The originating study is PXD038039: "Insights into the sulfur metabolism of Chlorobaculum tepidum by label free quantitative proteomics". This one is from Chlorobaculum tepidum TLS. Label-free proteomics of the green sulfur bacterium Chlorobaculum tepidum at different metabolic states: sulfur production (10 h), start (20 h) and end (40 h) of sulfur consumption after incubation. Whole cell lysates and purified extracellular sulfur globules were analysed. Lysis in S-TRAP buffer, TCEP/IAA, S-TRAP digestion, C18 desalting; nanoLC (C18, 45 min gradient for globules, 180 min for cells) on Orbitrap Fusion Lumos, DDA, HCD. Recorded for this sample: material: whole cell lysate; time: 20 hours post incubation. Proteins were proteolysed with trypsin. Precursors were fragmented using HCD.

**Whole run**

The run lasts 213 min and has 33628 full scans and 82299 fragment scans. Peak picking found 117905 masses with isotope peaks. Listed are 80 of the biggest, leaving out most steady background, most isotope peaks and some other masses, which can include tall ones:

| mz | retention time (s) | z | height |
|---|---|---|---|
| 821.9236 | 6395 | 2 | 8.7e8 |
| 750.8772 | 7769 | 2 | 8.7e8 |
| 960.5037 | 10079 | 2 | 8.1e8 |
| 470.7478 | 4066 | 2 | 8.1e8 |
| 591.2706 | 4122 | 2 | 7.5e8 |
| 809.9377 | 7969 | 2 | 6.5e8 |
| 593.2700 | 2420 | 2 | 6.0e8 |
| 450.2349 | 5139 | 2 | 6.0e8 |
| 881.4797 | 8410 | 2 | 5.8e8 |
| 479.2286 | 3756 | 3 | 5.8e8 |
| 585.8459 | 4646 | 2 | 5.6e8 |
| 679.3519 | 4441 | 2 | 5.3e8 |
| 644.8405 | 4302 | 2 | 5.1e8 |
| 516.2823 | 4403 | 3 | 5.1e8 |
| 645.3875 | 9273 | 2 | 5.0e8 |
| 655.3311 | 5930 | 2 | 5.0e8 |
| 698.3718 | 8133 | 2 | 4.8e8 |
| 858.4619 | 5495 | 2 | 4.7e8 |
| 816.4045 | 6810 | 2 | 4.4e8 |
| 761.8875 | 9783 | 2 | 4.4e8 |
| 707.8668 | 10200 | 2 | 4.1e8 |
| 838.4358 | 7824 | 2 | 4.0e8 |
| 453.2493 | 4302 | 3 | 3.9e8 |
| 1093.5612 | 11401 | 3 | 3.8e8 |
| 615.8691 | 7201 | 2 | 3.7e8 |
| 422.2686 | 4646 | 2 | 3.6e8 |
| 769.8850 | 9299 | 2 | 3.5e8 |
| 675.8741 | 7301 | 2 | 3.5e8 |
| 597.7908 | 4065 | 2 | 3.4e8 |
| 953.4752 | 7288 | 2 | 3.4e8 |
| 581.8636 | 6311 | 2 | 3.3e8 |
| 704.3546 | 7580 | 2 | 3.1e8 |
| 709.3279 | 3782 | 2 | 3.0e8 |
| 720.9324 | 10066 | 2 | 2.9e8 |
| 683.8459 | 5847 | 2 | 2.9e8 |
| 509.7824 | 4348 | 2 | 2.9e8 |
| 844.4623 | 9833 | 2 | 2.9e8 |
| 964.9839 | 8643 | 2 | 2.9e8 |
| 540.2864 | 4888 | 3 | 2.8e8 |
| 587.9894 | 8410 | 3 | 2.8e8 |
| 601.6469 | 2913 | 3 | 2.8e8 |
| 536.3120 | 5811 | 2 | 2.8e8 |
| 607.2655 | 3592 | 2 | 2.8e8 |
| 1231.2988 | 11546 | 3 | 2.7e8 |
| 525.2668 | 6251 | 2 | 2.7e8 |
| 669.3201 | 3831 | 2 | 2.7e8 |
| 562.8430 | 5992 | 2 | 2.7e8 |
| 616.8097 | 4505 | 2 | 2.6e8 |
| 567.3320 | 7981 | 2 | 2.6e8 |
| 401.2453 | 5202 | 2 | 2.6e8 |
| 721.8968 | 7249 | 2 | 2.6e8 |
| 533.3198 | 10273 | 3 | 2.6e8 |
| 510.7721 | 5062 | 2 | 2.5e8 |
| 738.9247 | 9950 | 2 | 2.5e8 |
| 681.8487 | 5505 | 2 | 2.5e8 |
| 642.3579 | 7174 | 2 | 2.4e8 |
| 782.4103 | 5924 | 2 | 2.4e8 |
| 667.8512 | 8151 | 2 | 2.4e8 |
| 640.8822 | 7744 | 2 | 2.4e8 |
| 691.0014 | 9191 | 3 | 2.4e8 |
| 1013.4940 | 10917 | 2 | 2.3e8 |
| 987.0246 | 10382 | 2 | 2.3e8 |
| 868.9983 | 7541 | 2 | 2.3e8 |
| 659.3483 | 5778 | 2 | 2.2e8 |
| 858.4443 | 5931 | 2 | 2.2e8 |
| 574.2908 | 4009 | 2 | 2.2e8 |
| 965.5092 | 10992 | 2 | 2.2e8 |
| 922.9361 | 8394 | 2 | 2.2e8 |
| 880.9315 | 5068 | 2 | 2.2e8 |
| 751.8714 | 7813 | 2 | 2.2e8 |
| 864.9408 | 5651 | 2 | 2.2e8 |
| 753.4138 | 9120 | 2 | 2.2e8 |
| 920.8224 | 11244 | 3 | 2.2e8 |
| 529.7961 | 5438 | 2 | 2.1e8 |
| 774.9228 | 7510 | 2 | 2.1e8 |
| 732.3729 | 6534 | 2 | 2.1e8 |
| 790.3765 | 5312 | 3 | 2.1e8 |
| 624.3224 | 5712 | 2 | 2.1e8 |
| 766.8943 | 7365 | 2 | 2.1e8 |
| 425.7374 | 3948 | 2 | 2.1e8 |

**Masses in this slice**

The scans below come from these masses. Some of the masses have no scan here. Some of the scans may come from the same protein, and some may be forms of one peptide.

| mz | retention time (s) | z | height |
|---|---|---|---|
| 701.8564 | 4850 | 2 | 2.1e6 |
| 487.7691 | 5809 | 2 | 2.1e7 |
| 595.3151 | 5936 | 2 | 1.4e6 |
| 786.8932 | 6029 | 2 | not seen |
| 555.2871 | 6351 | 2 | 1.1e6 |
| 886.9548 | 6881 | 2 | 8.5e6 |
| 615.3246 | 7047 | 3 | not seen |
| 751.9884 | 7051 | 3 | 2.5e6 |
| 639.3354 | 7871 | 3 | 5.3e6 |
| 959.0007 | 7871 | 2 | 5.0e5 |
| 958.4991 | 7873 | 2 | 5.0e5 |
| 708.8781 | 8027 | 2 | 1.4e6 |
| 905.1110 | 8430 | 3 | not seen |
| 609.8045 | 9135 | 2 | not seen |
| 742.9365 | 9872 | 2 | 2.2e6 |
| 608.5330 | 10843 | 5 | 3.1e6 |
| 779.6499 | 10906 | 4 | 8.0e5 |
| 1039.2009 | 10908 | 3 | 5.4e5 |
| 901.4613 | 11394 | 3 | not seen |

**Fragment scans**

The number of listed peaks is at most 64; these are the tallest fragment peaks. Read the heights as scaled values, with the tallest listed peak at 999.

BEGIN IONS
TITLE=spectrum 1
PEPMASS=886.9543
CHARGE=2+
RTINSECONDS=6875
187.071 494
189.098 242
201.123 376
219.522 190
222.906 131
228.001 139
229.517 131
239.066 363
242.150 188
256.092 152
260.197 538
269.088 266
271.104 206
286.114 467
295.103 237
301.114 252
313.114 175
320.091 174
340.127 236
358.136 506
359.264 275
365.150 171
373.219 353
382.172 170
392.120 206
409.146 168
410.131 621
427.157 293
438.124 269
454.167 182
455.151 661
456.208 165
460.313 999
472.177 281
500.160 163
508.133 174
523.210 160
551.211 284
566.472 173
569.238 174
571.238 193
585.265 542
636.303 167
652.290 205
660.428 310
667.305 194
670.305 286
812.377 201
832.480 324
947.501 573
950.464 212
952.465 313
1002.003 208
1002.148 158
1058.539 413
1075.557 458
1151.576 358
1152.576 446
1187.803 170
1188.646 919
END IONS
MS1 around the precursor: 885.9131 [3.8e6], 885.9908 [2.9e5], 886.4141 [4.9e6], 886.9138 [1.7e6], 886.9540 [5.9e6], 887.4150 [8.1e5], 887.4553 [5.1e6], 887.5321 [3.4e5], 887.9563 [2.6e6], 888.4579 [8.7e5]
Matched peaks: 260.197 = y(2) +IK, 359.264 = y(3) +V, 460.313 = y(4) +T, 660.428 = y(6) +TV, 832.480 = y(8) +GD, 947.501 = y(9) +D, 1075.557 = y(10) +Q, 1188.646 = y(11) +L, 187.071 = b(2) +DA, 301.114 = b(3) +N, 358.136 = b(4) +G, 472.177 = b(5) +N, 585.265 = b(6) +I, 1058.539 = y(10)-NH3, 340.127 = b(4)-H2O, 454.167 = b(5)-H2O, 455.151 = b(5)-NH3, 201.123 = int TV, 242.150 = int LQ, 286.114 = int NGN
Best hit: DANGNILQDGDTVTVIK (prob. 0.99)
Protein: PhnA protein (phnA, Q8KDP2)

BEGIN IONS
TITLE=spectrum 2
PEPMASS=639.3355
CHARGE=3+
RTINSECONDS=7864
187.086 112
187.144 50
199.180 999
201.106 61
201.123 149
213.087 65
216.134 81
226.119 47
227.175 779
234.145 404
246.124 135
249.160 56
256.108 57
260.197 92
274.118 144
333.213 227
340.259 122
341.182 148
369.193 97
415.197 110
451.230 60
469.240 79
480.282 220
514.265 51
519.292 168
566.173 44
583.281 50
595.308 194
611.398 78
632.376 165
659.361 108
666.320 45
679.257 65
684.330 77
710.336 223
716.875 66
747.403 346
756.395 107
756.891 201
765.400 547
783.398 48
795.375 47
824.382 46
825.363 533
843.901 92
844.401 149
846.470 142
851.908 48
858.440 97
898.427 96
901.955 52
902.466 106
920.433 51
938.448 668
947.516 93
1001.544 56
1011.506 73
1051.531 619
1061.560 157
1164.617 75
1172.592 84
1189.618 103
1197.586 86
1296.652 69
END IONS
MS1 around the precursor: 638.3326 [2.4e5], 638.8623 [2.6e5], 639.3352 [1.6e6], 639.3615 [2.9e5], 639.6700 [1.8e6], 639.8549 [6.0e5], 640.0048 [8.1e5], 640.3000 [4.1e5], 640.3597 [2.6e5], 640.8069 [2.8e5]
Matched peaks: 234.145 = y(2) +SK, 333.213 = y(3) +V, 519.292 = y(4) +W, 632.376 = y(5) +L, 747.403 = y(6) +D, 846.470 = y(7) +V, 947.516 = y(8) +T, 1061.560 = y(9) +N, 1189.618 = y(10) +Q, 595.308 = y(10)²⁺, 659.361 = y(11)²⁺ +K, 716.875 = y(12)²⁺ +D, 765.400 = y(13)²⁺ +P, 858.440 = y(14)²⁺ +W, 901.955 = y(15)²⁺ +S, 201.123 = b(2) +IS, 216.134 = y(2)-H2O, 1172.592 = y(10)-NH3, 756.395 = y(13)-H2O²⁺, 756.891 = y(13)-NH3²⁺, 369.193 = b(3)-H2O, 341.182 = int PDK, 415.197 = int DLW, 469.240 = int PDKQ, 514.265 = int VDLW, 583.281 = int PDKQN, 684.330 = int PDKQNT
Best hit: ISWPDKQNTVDLWVSK (prob. 0.99)
Protein: DUF4412 domain-containing protein (CT0109, Q8KG59)

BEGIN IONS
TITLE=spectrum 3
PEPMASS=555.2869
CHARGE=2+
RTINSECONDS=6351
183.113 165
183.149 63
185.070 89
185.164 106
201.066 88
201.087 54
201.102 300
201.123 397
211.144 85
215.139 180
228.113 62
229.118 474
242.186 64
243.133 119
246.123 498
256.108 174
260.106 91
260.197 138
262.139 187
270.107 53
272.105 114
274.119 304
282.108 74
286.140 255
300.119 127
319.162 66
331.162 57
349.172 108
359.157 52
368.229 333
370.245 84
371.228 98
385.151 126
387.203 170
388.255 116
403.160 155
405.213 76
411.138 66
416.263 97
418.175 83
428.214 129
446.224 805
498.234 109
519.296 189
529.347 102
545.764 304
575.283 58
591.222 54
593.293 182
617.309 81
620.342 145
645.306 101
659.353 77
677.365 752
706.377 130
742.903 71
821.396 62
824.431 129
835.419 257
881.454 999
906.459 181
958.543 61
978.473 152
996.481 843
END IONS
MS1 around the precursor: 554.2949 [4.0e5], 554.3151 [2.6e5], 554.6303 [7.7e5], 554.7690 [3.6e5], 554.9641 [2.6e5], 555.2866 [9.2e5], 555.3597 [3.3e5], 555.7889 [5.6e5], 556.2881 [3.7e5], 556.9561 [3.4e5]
Matched peaks: 260.197 = y(2) +LK, 388.255 = y(3) +Q, 519.296 = y(4) +M, 620.342 = y(5) +T, 677.365 = y(6) +G, 824.431 = y(7) +F, 881.454 = y(8) +G, 996.481 = y(9) +D, 229.118 = b(2) +ID, 286.140 = b(3) +G, 242.186 = y(2)-H2O, 370.245 = y(3)-H2O, 371.228 = y(3)-NH3, 659.353 = y(6)-H2O, 978.473 = y(9)-H2O, 201.123 = a(2), 418.175 = int GTMQ
Best hit: IDGFGTMQLK (prob. 0.99)
Protein: PhnA protein (phnA, Q8KDP2)

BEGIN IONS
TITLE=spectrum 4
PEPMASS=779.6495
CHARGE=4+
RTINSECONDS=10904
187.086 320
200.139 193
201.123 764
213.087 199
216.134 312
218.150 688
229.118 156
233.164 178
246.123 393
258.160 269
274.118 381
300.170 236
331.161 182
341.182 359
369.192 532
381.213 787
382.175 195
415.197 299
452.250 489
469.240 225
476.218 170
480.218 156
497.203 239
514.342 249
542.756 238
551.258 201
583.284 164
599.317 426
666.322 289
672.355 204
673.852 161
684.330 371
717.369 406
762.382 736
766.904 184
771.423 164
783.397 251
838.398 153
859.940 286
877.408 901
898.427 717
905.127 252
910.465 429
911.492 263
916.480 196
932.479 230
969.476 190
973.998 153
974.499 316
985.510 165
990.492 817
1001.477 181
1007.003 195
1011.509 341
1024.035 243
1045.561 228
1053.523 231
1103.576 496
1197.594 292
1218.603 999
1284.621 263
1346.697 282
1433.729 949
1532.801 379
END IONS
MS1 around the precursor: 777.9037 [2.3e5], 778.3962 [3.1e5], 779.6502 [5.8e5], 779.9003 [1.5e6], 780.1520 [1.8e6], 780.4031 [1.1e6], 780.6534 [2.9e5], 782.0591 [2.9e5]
Against scan 2, the neutral mass is about 1199.58 Da heavier. The peaks in common include scan 2's b(2). Moved by the same mass: scan 2's y(2) to 1433.729 (y(12) here), y(3) to 1532.801 (y(13) here).
Matched peaks: 218.150 = y(2) +AK, 381.213 = y(3) +Y, 452.250 = y(4) +A, 599.317 = y(5) +F, 762.382 = y(6) +Y, 877.408 = y(7) +D, 990.492 = y(8) +L, 1103.576 = y(9) +I, 1218.603 = y(10) +D, 1346.697 = y(11) +K, 673.852 = y(11)²⁺, 1433.729 = y(12) +S, 717.369 = y(12)²⁺, 1532.801 = y(13) +V, 766.904 = y(13)²⁺, 859.940 = y(14)²⁺ +W, 916.480 = y(15)²⁺ +L, 973.998 = y(16)²⁺ +D, 910.465 = y(23)³⁺, 201.123 = b(2) +IS, 969.476 = b(8), 1284.621 = b(11) +TVD, 1007.003 = b(17)²⁺, 200.139 = y(2)-H2O, 369.192 = b(3)-H2O, 783.397 = b(13)-H2O²⁺, 213.087 = int PD, 216.134 = int SK, 229.118 = int DL, 246.123 = int SW-CO, 274.118 = int SW, 300.170 = int LW, 331.161 = int SKD, 341.182 = int PDK, 382.175 = int YFA, 415.197 = int DLW, 469.240 = int PDKQ, 497.203 = int DYFA, 583.284 = int PDKQN, 684.330 = int PDKQNT, 974.499 = y(16)²⁺ iso1
Best hit: ISWPDKQNTVDLWVSKDILDYFAYAK (prob. 0.99)
Protein: DUF4412 domain-containing protein (CT0109, Q8KG59)

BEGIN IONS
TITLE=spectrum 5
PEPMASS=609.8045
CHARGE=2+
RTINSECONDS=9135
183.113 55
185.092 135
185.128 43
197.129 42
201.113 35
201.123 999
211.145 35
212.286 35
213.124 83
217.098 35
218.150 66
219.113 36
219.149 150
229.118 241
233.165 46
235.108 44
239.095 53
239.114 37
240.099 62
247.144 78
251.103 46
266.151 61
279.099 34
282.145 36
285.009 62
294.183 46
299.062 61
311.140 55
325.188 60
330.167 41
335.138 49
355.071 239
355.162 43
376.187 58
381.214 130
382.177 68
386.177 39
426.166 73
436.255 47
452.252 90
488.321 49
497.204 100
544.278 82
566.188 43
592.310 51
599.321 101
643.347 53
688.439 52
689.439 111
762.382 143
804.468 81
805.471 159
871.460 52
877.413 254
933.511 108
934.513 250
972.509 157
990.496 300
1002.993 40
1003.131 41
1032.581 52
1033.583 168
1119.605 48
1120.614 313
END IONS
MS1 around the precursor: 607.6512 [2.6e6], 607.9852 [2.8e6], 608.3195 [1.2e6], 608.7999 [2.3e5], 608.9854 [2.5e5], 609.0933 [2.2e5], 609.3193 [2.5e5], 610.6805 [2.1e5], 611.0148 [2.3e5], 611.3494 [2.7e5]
Against scan 4, this peptide measures about 1896.97 Da lighter. Recurring here: that scan's y(2), y(3), y(4), y(5), y(6), y(7) and y(8).
Matched peaks: 218.150 = y(2) +AK, 381.214 = y(3) +Y, 452.252 = y(4) +A, 599.321 = y(5) +F, 762.382 = y(6) +Y, 877.413 = y(7) +D, 990.496 = y(8) +L, 229.118 = b(2) +DI, 201.123 = a(2), 382.177 = int YFA, 426.166 = int DYF, 497.204 = int DYFA
Best hit: DILDYFAYAK (prob. 0.99)
Protein: DUF4412 domain-containing protein (CT0109, Q8KG59)
Likely also present: VFTDIVSYFK, 2+, precursor 609.82. Ions: 247.144 = b(2), 294.183 = y(2), 544.278 = y(4), 643.347 = y(5), 871.460 = y(7), 972.509 = y(8)

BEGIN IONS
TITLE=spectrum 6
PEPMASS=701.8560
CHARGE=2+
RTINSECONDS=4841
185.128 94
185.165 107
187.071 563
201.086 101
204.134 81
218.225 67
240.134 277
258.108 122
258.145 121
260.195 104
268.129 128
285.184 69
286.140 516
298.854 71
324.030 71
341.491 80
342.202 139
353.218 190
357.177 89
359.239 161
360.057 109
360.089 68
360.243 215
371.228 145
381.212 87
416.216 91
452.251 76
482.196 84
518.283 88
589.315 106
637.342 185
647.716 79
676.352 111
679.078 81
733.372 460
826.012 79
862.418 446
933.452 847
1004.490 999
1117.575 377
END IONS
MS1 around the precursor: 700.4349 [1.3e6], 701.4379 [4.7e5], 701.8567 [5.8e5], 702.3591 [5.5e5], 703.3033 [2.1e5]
Matched peaks: 260.195 = y(2) +LK, 518.283 = y(4) +EE, 589.315 = y(5) +A, 676.352 = y(6) +S, 733.372 = y(7) +G, 862.418 = y(8) +E, 933.452 = y(9) +A, 1004.490 = y(10) +A, 1117.575 = y(11) +I, 637.342 = y(13)²⁺ +GV, 187.071 = b(2) +EG, 286.140 = b(3) +V, 371.228 = y(3)-H2O, 268.129 = b(3)-H2O, 381.212 = b(4)-H2O, 452.251 = b(5)-H2O, 258.145 = a(3), 185.128 = int IA, 201.086 = int AE, 258.108 = int AEG
Best hit: EGVIAAEGSAEELK (prob. 0.99)
Protein: ABC-type drug export system, ATP-binding protein (CT0184, Q8KFY6)

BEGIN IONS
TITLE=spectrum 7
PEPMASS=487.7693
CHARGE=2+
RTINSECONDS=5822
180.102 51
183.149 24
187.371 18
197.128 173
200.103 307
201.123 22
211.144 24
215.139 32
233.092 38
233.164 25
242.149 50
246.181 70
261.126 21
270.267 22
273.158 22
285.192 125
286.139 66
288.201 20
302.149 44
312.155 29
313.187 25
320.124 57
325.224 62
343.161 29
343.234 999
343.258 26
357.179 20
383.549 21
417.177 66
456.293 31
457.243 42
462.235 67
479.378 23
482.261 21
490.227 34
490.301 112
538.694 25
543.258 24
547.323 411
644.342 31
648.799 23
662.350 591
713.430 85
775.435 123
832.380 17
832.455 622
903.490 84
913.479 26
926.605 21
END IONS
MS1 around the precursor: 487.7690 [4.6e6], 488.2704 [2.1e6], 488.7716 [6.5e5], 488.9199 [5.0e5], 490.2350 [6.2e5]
Matched peaks: 246.181 = y(2) +VK, 343.234 = y(3) +P, 490.301 = y(4) +F, 547.323 = y(5) +G, 662.350 = y(6) +D, 775.435 = y(7) +L, 832.455 = y(8) +G, 903.490 = y(9) +A, 200.103 = b(3) +AAG, 313.187 = b(4) +L, 325.224 = y(3)-H2O, 644.342 = y(6)-H2O, 285.192 = a(4), 197.128 = int PV, 242.149 = int AGL, 286.139 = int GLD, 302.149 = int GFP, 320.124 = int DGF, 343.161 = int GLDG, 357.179 = int AGLD, 417.177 = int DGFP
Best hit: AAGLDGFPVK (prob. 0.99)
Protein: DUF4412 domain-containing protein (CT0109, Q8KG59)

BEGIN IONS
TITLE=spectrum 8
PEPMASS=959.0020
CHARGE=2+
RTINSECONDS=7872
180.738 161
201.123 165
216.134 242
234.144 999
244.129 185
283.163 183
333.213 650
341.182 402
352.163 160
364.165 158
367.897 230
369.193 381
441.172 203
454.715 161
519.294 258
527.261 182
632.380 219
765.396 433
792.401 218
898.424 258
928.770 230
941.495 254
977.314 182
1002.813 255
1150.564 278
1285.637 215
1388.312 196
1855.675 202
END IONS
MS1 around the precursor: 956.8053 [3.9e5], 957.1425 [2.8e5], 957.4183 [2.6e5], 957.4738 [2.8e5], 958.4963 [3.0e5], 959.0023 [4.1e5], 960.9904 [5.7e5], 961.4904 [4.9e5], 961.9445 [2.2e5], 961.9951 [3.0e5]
Matched peaks: 234.144 = y(2) +SK, 333.213 = y(3) +V, 519.294 = y(4) +W, 632.380 = y(5) +L, 765.396 = y(13)²⁺, 201.123 = b(2) +IS, 792.401 = b(13)²⁺, 216.134 = y(2)-H2O, 369.193 = b(3)-H2O, 527.261 = b(9)-NH3²⁺, 244.129 = int DK, 341.182 = int PDK
Best hit: ISWPDKQNTVDLWVSK at M+1 (prob. 0.90)
Protein: DUF4412 domain-containing protein (CT0109, Q8KG59)

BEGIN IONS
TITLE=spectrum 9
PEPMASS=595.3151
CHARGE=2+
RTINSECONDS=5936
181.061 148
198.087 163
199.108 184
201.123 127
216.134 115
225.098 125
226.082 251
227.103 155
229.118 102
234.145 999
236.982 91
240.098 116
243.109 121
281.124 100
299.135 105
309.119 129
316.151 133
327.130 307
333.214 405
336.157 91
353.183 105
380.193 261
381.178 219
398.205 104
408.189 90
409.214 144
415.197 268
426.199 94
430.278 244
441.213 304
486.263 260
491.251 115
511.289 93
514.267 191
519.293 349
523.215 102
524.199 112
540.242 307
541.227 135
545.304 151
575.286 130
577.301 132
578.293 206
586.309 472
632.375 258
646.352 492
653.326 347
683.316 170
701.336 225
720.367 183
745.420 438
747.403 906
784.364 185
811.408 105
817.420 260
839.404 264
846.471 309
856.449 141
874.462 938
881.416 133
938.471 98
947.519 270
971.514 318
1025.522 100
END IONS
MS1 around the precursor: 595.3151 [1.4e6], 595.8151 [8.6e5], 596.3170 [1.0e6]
Compared with scan 2, this peptide measures about 726.37 Da lighter. Recurring here: scan 2's y(2), y(3), y(4), y(5), y(6), y(7) and y(8).
Matched peaks: 234.145 = y(2) +SK, 333.214 = y(3) +V, 519.293 = y(4) +W, 632.375 = y(5) +L, 747.403 = y(6) +D, 846.471 = y(7) +V, 947.519 = y(8) +T, 243.109 = b(2) +QN, 216.134 = y(2)-H2O, 225.098 = b(2)-H2O, 226.082 = b(2)-NH3, 327.130 = b(3)-NH3, 426.199 = b(4)-NH3, 540.242 = b(5)-H2O, 541.227 = b(5)-NH3, 653.326 = b(6)-H2O, 839.404 = b(7)-H2O, 938.471 = b(8)-H2O, 586.309 = p-H2O²⁺, 201.123 = int TV, 229.118 = int DL, 316.151 = int TVD, 415.197 = int DLW, 514.267 = int VDLW
Best hit: QNTVDLWVSK (prob. 0.99)
Protein: DUF4412 domain-containing protein (CT0109, Q8KG59)

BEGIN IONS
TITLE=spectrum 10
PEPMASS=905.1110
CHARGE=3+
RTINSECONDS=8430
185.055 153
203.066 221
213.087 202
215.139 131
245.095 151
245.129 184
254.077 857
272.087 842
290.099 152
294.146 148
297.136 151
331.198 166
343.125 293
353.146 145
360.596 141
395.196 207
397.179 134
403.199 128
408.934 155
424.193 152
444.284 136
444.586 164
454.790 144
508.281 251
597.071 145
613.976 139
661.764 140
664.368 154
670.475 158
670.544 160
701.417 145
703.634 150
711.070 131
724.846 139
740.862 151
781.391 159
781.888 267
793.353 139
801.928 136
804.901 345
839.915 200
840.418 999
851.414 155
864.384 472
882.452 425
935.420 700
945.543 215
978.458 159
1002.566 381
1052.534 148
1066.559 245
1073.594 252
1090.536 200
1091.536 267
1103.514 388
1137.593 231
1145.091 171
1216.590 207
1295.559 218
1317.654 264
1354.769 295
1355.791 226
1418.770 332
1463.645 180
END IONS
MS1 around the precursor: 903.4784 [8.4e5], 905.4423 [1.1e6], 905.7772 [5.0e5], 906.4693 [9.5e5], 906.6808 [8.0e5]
Matched peaks: 294.146 = y(2) +M[Oxidation]K, 395.196 = y(3) +T, 508.281 = y(4) +L, 664.368 = y(6) +GV, 1066.559 = y(10), 1137.593 = y(11) +A, 1418.770 = y(14) +PAI, 203.066 = b(2) +DS, 290.099 = b(3) +S, 1295.559 = b(14), 1463.645 = b(16) +PA, 1103.514 = b(24)²⁺, 331.198 = y(3)-CH4SO, 444.284 = y(4)-CH4SO, 701.417 = y(7)-CH4SO, 945.543 = y(9)-CH4SO, 1002.566 = y(10)-CH4SO, 1073.594 = y(11)-CH4SO, 1354.769 = y(14)-CH4SO, 185.055 = b(2)-H2O, 272.087 = b(3)-H2O, 343.125 = b(4)-H2O, 403.199 = int GPFT
Best hit: DSSAPDSAGVEHAAPAIAGPFTGVLTM[Oxidation]K (prob. 0.90)
Protein: DUF4412 domain-containing protein (CT0109, Q8KG59)

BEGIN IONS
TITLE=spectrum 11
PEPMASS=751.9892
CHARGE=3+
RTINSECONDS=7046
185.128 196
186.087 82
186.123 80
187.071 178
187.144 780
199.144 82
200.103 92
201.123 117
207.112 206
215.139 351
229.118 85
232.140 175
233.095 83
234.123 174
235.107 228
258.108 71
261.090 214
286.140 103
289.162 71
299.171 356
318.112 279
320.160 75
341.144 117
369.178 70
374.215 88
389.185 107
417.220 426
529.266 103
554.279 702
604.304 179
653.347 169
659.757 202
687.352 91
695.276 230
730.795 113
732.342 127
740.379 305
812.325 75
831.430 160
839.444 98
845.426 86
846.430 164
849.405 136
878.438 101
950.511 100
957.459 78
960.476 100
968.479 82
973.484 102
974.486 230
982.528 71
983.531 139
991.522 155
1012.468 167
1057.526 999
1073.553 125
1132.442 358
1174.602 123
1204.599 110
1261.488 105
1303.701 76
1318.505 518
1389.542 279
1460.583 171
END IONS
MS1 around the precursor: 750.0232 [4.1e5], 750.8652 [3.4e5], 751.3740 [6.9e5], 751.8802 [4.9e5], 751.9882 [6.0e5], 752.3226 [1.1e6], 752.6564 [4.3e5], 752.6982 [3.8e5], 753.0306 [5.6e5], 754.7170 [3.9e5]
Matched peaks: -
Best hit: unassigned

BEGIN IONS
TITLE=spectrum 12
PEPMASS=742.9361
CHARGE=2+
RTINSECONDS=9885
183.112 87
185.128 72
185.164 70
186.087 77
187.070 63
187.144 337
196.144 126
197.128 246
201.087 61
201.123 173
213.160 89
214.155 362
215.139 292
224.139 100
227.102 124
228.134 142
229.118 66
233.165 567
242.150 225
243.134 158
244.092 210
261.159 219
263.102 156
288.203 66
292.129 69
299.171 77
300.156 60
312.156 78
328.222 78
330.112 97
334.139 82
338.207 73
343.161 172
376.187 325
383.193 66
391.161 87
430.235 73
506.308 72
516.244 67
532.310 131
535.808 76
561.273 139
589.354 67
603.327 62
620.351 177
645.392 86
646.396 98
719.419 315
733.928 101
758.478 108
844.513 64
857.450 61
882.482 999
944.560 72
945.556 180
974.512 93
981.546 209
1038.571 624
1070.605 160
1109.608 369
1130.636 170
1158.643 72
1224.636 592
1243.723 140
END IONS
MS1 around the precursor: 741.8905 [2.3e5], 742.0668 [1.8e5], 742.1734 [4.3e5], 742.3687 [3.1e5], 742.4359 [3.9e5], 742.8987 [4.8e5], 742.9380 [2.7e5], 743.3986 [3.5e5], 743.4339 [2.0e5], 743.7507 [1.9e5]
Matched peaks: 589.354 = y(5), 844.513 = y(8) +GVV, 1070.605 = y(10) +PE, 535.808 = y(10)²⁺, 215.139 = b(2) +TL, 328.222 = b(3) +L, 197.128 = b(2)-H2O, 187.144 = a(2), 733.928 = p-H2O²⁺
Best hit: TLLSPEGVVTELVK (prob. 0.90)
Protein: DUF4412 domain-containing protein (CT0109, Q8KG59)
Likely also present: QIIGQWLLGNTLK, 2+, precursor 742.44. Ions: 242.150 = b(2), 532.310 = y(5), 645.392 = y(6), 758.478 = y(7), 944.560 = y(8)

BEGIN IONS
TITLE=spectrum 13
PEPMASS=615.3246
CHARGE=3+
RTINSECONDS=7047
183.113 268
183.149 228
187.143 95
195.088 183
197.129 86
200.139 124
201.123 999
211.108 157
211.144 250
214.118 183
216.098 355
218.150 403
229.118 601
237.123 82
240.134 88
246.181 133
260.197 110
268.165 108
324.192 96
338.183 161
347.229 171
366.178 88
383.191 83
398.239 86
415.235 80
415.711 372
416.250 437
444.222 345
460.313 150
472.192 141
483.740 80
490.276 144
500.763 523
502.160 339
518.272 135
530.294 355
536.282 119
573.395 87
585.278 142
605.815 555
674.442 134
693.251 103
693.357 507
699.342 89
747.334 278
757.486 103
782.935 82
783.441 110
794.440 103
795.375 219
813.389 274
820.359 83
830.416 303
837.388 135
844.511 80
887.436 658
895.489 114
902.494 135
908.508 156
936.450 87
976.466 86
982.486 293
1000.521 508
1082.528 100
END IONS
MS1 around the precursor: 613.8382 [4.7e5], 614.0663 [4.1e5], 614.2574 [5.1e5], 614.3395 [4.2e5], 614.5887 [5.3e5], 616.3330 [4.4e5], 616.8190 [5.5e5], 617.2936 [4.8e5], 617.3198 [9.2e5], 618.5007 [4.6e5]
Matched peaks: 260.197 = y(2) +LK, 347.229 = y(3) +S, 460.313 = y(4) +L, 573.395 = y(5) +I, 674.442 = y(6) +T, 908.508 = y(8) +SM[Oxidation], 216.098 = b(2) +TN, 837.388 = b(9), 936.450 = b(10) +V, 757.486 = y(7)-CH4SO, 844.511 = y(8)-CH4SO, 820.359 = b(9)-NH3
Best hit: TNIGAHGGEVSM[Oxidation]TILSLK (prob. 0.90)
Protein: DUF4412 domain-containing protein (CT0109, Q8KG59)

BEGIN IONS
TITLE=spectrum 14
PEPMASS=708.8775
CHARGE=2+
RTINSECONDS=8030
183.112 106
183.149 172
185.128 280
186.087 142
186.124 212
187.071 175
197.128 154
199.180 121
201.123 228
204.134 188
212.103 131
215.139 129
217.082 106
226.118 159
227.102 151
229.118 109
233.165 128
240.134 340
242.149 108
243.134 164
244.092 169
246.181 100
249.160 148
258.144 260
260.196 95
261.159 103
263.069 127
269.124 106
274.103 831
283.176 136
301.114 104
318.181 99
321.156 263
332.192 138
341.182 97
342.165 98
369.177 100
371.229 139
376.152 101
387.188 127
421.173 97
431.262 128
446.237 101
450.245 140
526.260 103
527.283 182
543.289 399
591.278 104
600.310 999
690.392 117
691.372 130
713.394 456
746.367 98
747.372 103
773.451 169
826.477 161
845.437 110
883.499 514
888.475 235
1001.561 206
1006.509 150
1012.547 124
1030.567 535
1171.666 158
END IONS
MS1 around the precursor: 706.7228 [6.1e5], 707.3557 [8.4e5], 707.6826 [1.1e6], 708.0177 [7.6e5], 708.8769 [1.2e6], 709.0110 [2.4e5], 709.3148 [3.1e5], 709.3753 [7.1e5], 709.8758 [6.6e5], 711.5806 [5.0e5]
Matched peaks: 204.134 = y(2) +GK, 332.192 = y(4) +GA, 446.237 = y(5) +N, 543.289 = y(6) +P, 600.310 = y(7) +G, 713.394 = y(8) +L, 826.477 = y(9) +L, 883.499 = y(10) +G, 1030.567 = y(11) +F, 274.103 = b(3) +SGE, 387.188 = b(4) +I, 591.278 = b(6) +FG, 186.124 = y(2)-H2O, 258.144 = y(3)-NH3, 526.260 = y(6)-NH3, 369.177 = b(4)-H2O, 186.087 = int GAG, 187.071 = int GE, 212.103 = int PN, 215.139 = int EI-CO, 233.165 = int IF-CO, 243.134 = int EI, 261.159 = int IF, 269.124 = int GPN, 318.181 = int IFG, 431.262 = int IFGL
Best hit: SGEIFGLLGPNGAGK (prob. 0.99)
Protein: ABC-type drug export system, ATP-binding protein (CT0184, Q8KFY6)

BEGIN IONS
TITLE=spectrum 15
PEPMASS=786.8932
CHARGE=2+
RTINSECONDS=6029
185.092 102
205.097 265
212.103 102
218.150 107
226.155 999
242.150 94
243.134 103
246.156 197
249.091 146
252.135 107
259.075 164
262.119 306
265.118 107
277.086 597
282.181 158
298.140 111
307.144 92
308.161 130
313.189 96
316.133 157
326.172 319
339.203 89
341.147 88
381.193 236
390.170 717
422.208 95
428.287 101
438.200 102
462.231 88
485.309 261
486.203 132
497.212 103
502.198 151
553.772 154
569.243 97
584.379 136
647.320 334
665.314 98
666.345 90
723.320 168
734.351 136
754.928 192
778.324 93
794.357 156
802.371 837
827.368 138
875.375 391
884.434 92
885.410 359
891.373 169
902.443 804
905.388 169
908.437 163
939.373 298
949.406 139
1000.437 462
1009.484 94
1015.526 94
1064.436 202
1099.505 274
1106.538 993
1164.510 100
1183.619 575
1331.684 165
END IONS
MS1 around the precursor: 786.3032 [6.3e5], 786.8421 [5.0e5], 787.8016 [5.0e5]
Matched peaks: 422.208 = y(4), 647.320 = y(6) +PQ, 734.351 = y(7) +S, 902.443 = y(9) +PA, 1015.526 = y(10) +I, 1183.619 = y(12) +PA, 277.086 = b(2) +M[Oxidation]E, 390.170 = b(3) +I, 884.434 = y(9)-H2O, 885.410 = y(9)-NH3, 259.075 = b(2)-H2O, 326.172 = b(3)-CH4SO, 249.091 = a(2), 282.181 = int IPA
Best hit: M[Oxidation]EIPAIPASPQGMSK (prob. 0.99)
Protein: DUF4412 domain-containing protein (CT0109, Q8KG59)
Likely also present: GFGFVDM[Oxidation]PNESEAR, 2+, precursor 786.34. Ions: 205.097 = b(2), 246.156 = y(2), 262.119 = b(3), 462.231 = y(4), 802.371 = y(7), 949.406 = y(8), 1064.436 = y(9)

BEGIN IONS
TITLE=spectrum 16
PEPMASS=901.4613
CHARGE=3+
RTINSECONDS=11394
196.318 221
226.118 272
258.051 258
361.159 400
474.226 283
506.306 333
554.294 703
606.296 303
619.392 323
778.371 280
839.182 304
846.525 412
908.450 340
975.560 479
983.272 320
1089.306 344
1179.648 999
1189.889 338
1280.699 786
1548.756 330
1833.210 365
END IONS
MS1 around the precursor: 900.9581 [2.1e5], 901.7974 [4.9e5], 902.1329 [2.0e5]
Matched peaks: 506.306 = y(4), 619.392 = y(5) +L, 846.525 = y(7) +NL, 975.560 = y(8) +E, 1179.648 = y(10) +GF, 1280.699 = y(11) +T, 908.450 = b(8)
Best hit: IGYVSQM[Oxidation]ISADGALTGFENLLLFAR (prob. 0.90)
Protein: ABC-type drug export system, ATP-binding protein (CT0184, Q8KFY6)

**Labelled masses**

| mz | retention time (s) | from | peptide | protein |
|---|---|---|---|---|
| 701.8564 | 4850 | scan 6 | EGVIAAEGSAEELK | ABC-type drug export system, ATP-binding protein (Q8KFY6) |
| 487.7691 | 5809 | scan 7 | AAGLDGFPVK | DUF4412 domain-containing protein (Q8KG59) |
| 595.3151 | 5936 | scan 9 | QNTVDLWVSK | DUF4412 domain-containing protein (Q8KG59) |
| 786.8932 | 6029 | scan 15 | M[Oxidation]EIPAIPASPQGMSK | DUF4412 domain-containing protein (Q8KG59) |
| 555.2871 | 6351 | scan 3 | IDGFGTMQLK | phnA |
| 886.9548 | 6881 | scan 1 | DANGNILQDGDTVTVIK | phnA |
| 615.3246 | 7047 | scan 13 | TNIGAHGGEVSM[Oxidation]TILSLK | DUF4412 domain-containing protein (Q8KG59) |
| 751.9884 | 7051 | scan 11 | no label | - |
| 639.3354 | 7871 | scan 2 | ISWPDKQNTVDLWVSK | DUF4412 domain-containing protein (Q8KG59) |
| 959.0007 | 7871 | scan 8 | ISWPDKQNTVDLWVSK at M+1 | DUF4412 domain-containing protein (Q8KG59) |
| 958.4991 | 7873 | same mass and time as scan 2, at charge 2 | ISWPDKQNTVDLWVSK | DUF4412 domain-containing protein (Q8KG59) |
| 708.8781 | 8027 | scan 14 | SGEIFGLLGPNGAGK | ABC-type drug export system, ATP-binding protein (Q8KFY6) |
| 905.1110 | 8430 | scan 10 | DSSAPDSAGVEHAAPAIAGPFTGVLTM[Oxidation]K | DUF4412 domain-containing protein (Q8KG59) |
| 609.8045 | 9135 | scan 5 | DILDYFAYAK | DUF4412 domain-containing protein (Q8KG59) |
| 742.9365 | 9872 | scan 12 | TLLSPEGVVTELVK | DUF4412 domain-containing protein (Q8KG59) |
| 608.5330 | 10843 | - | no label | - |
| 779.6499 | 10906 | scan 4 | ISWPDKQNTVDLWVSKDILDYFAYAK | DUF4412 domain-containing protein (Q8KG59) |
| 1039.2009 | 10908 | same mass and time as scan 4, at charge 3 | ISWPDKQNTVDLWVSKDILDYFAYAK | DUF4412 domain-containing protein (Q8KG59) |
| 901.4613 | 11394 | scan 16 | IGYVSQM[Oxidation]ISADGALTGFENLLLFAR | ABC-type drug export system, ATP-binding protein (Q8KFY6) |

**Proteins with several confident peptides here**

- Scans 1 and 3: 2 peptides of PhnA protein (phnA, Q8KDP2). These scans cover residues 47-63 and 96-105 of its 112 residues.
- Scans 2, 4, 5, 7, 8, 9, 10, 12, 13 and 15: 9 peptides of DUF4412 domain-containing protein (CT0109, Q8KG59). These scans cover residues 27-54, 80-97, 153-178, 196-219 and 239-253 of its 273 residues.
- Scans 6, 14 and 16: 3 peptides of ABC-type drug export system, ATP-binding protein (CT0184, Q8KFY6). These scans cover residues 34-48, 84-108 and 216-229 of its 269 residues.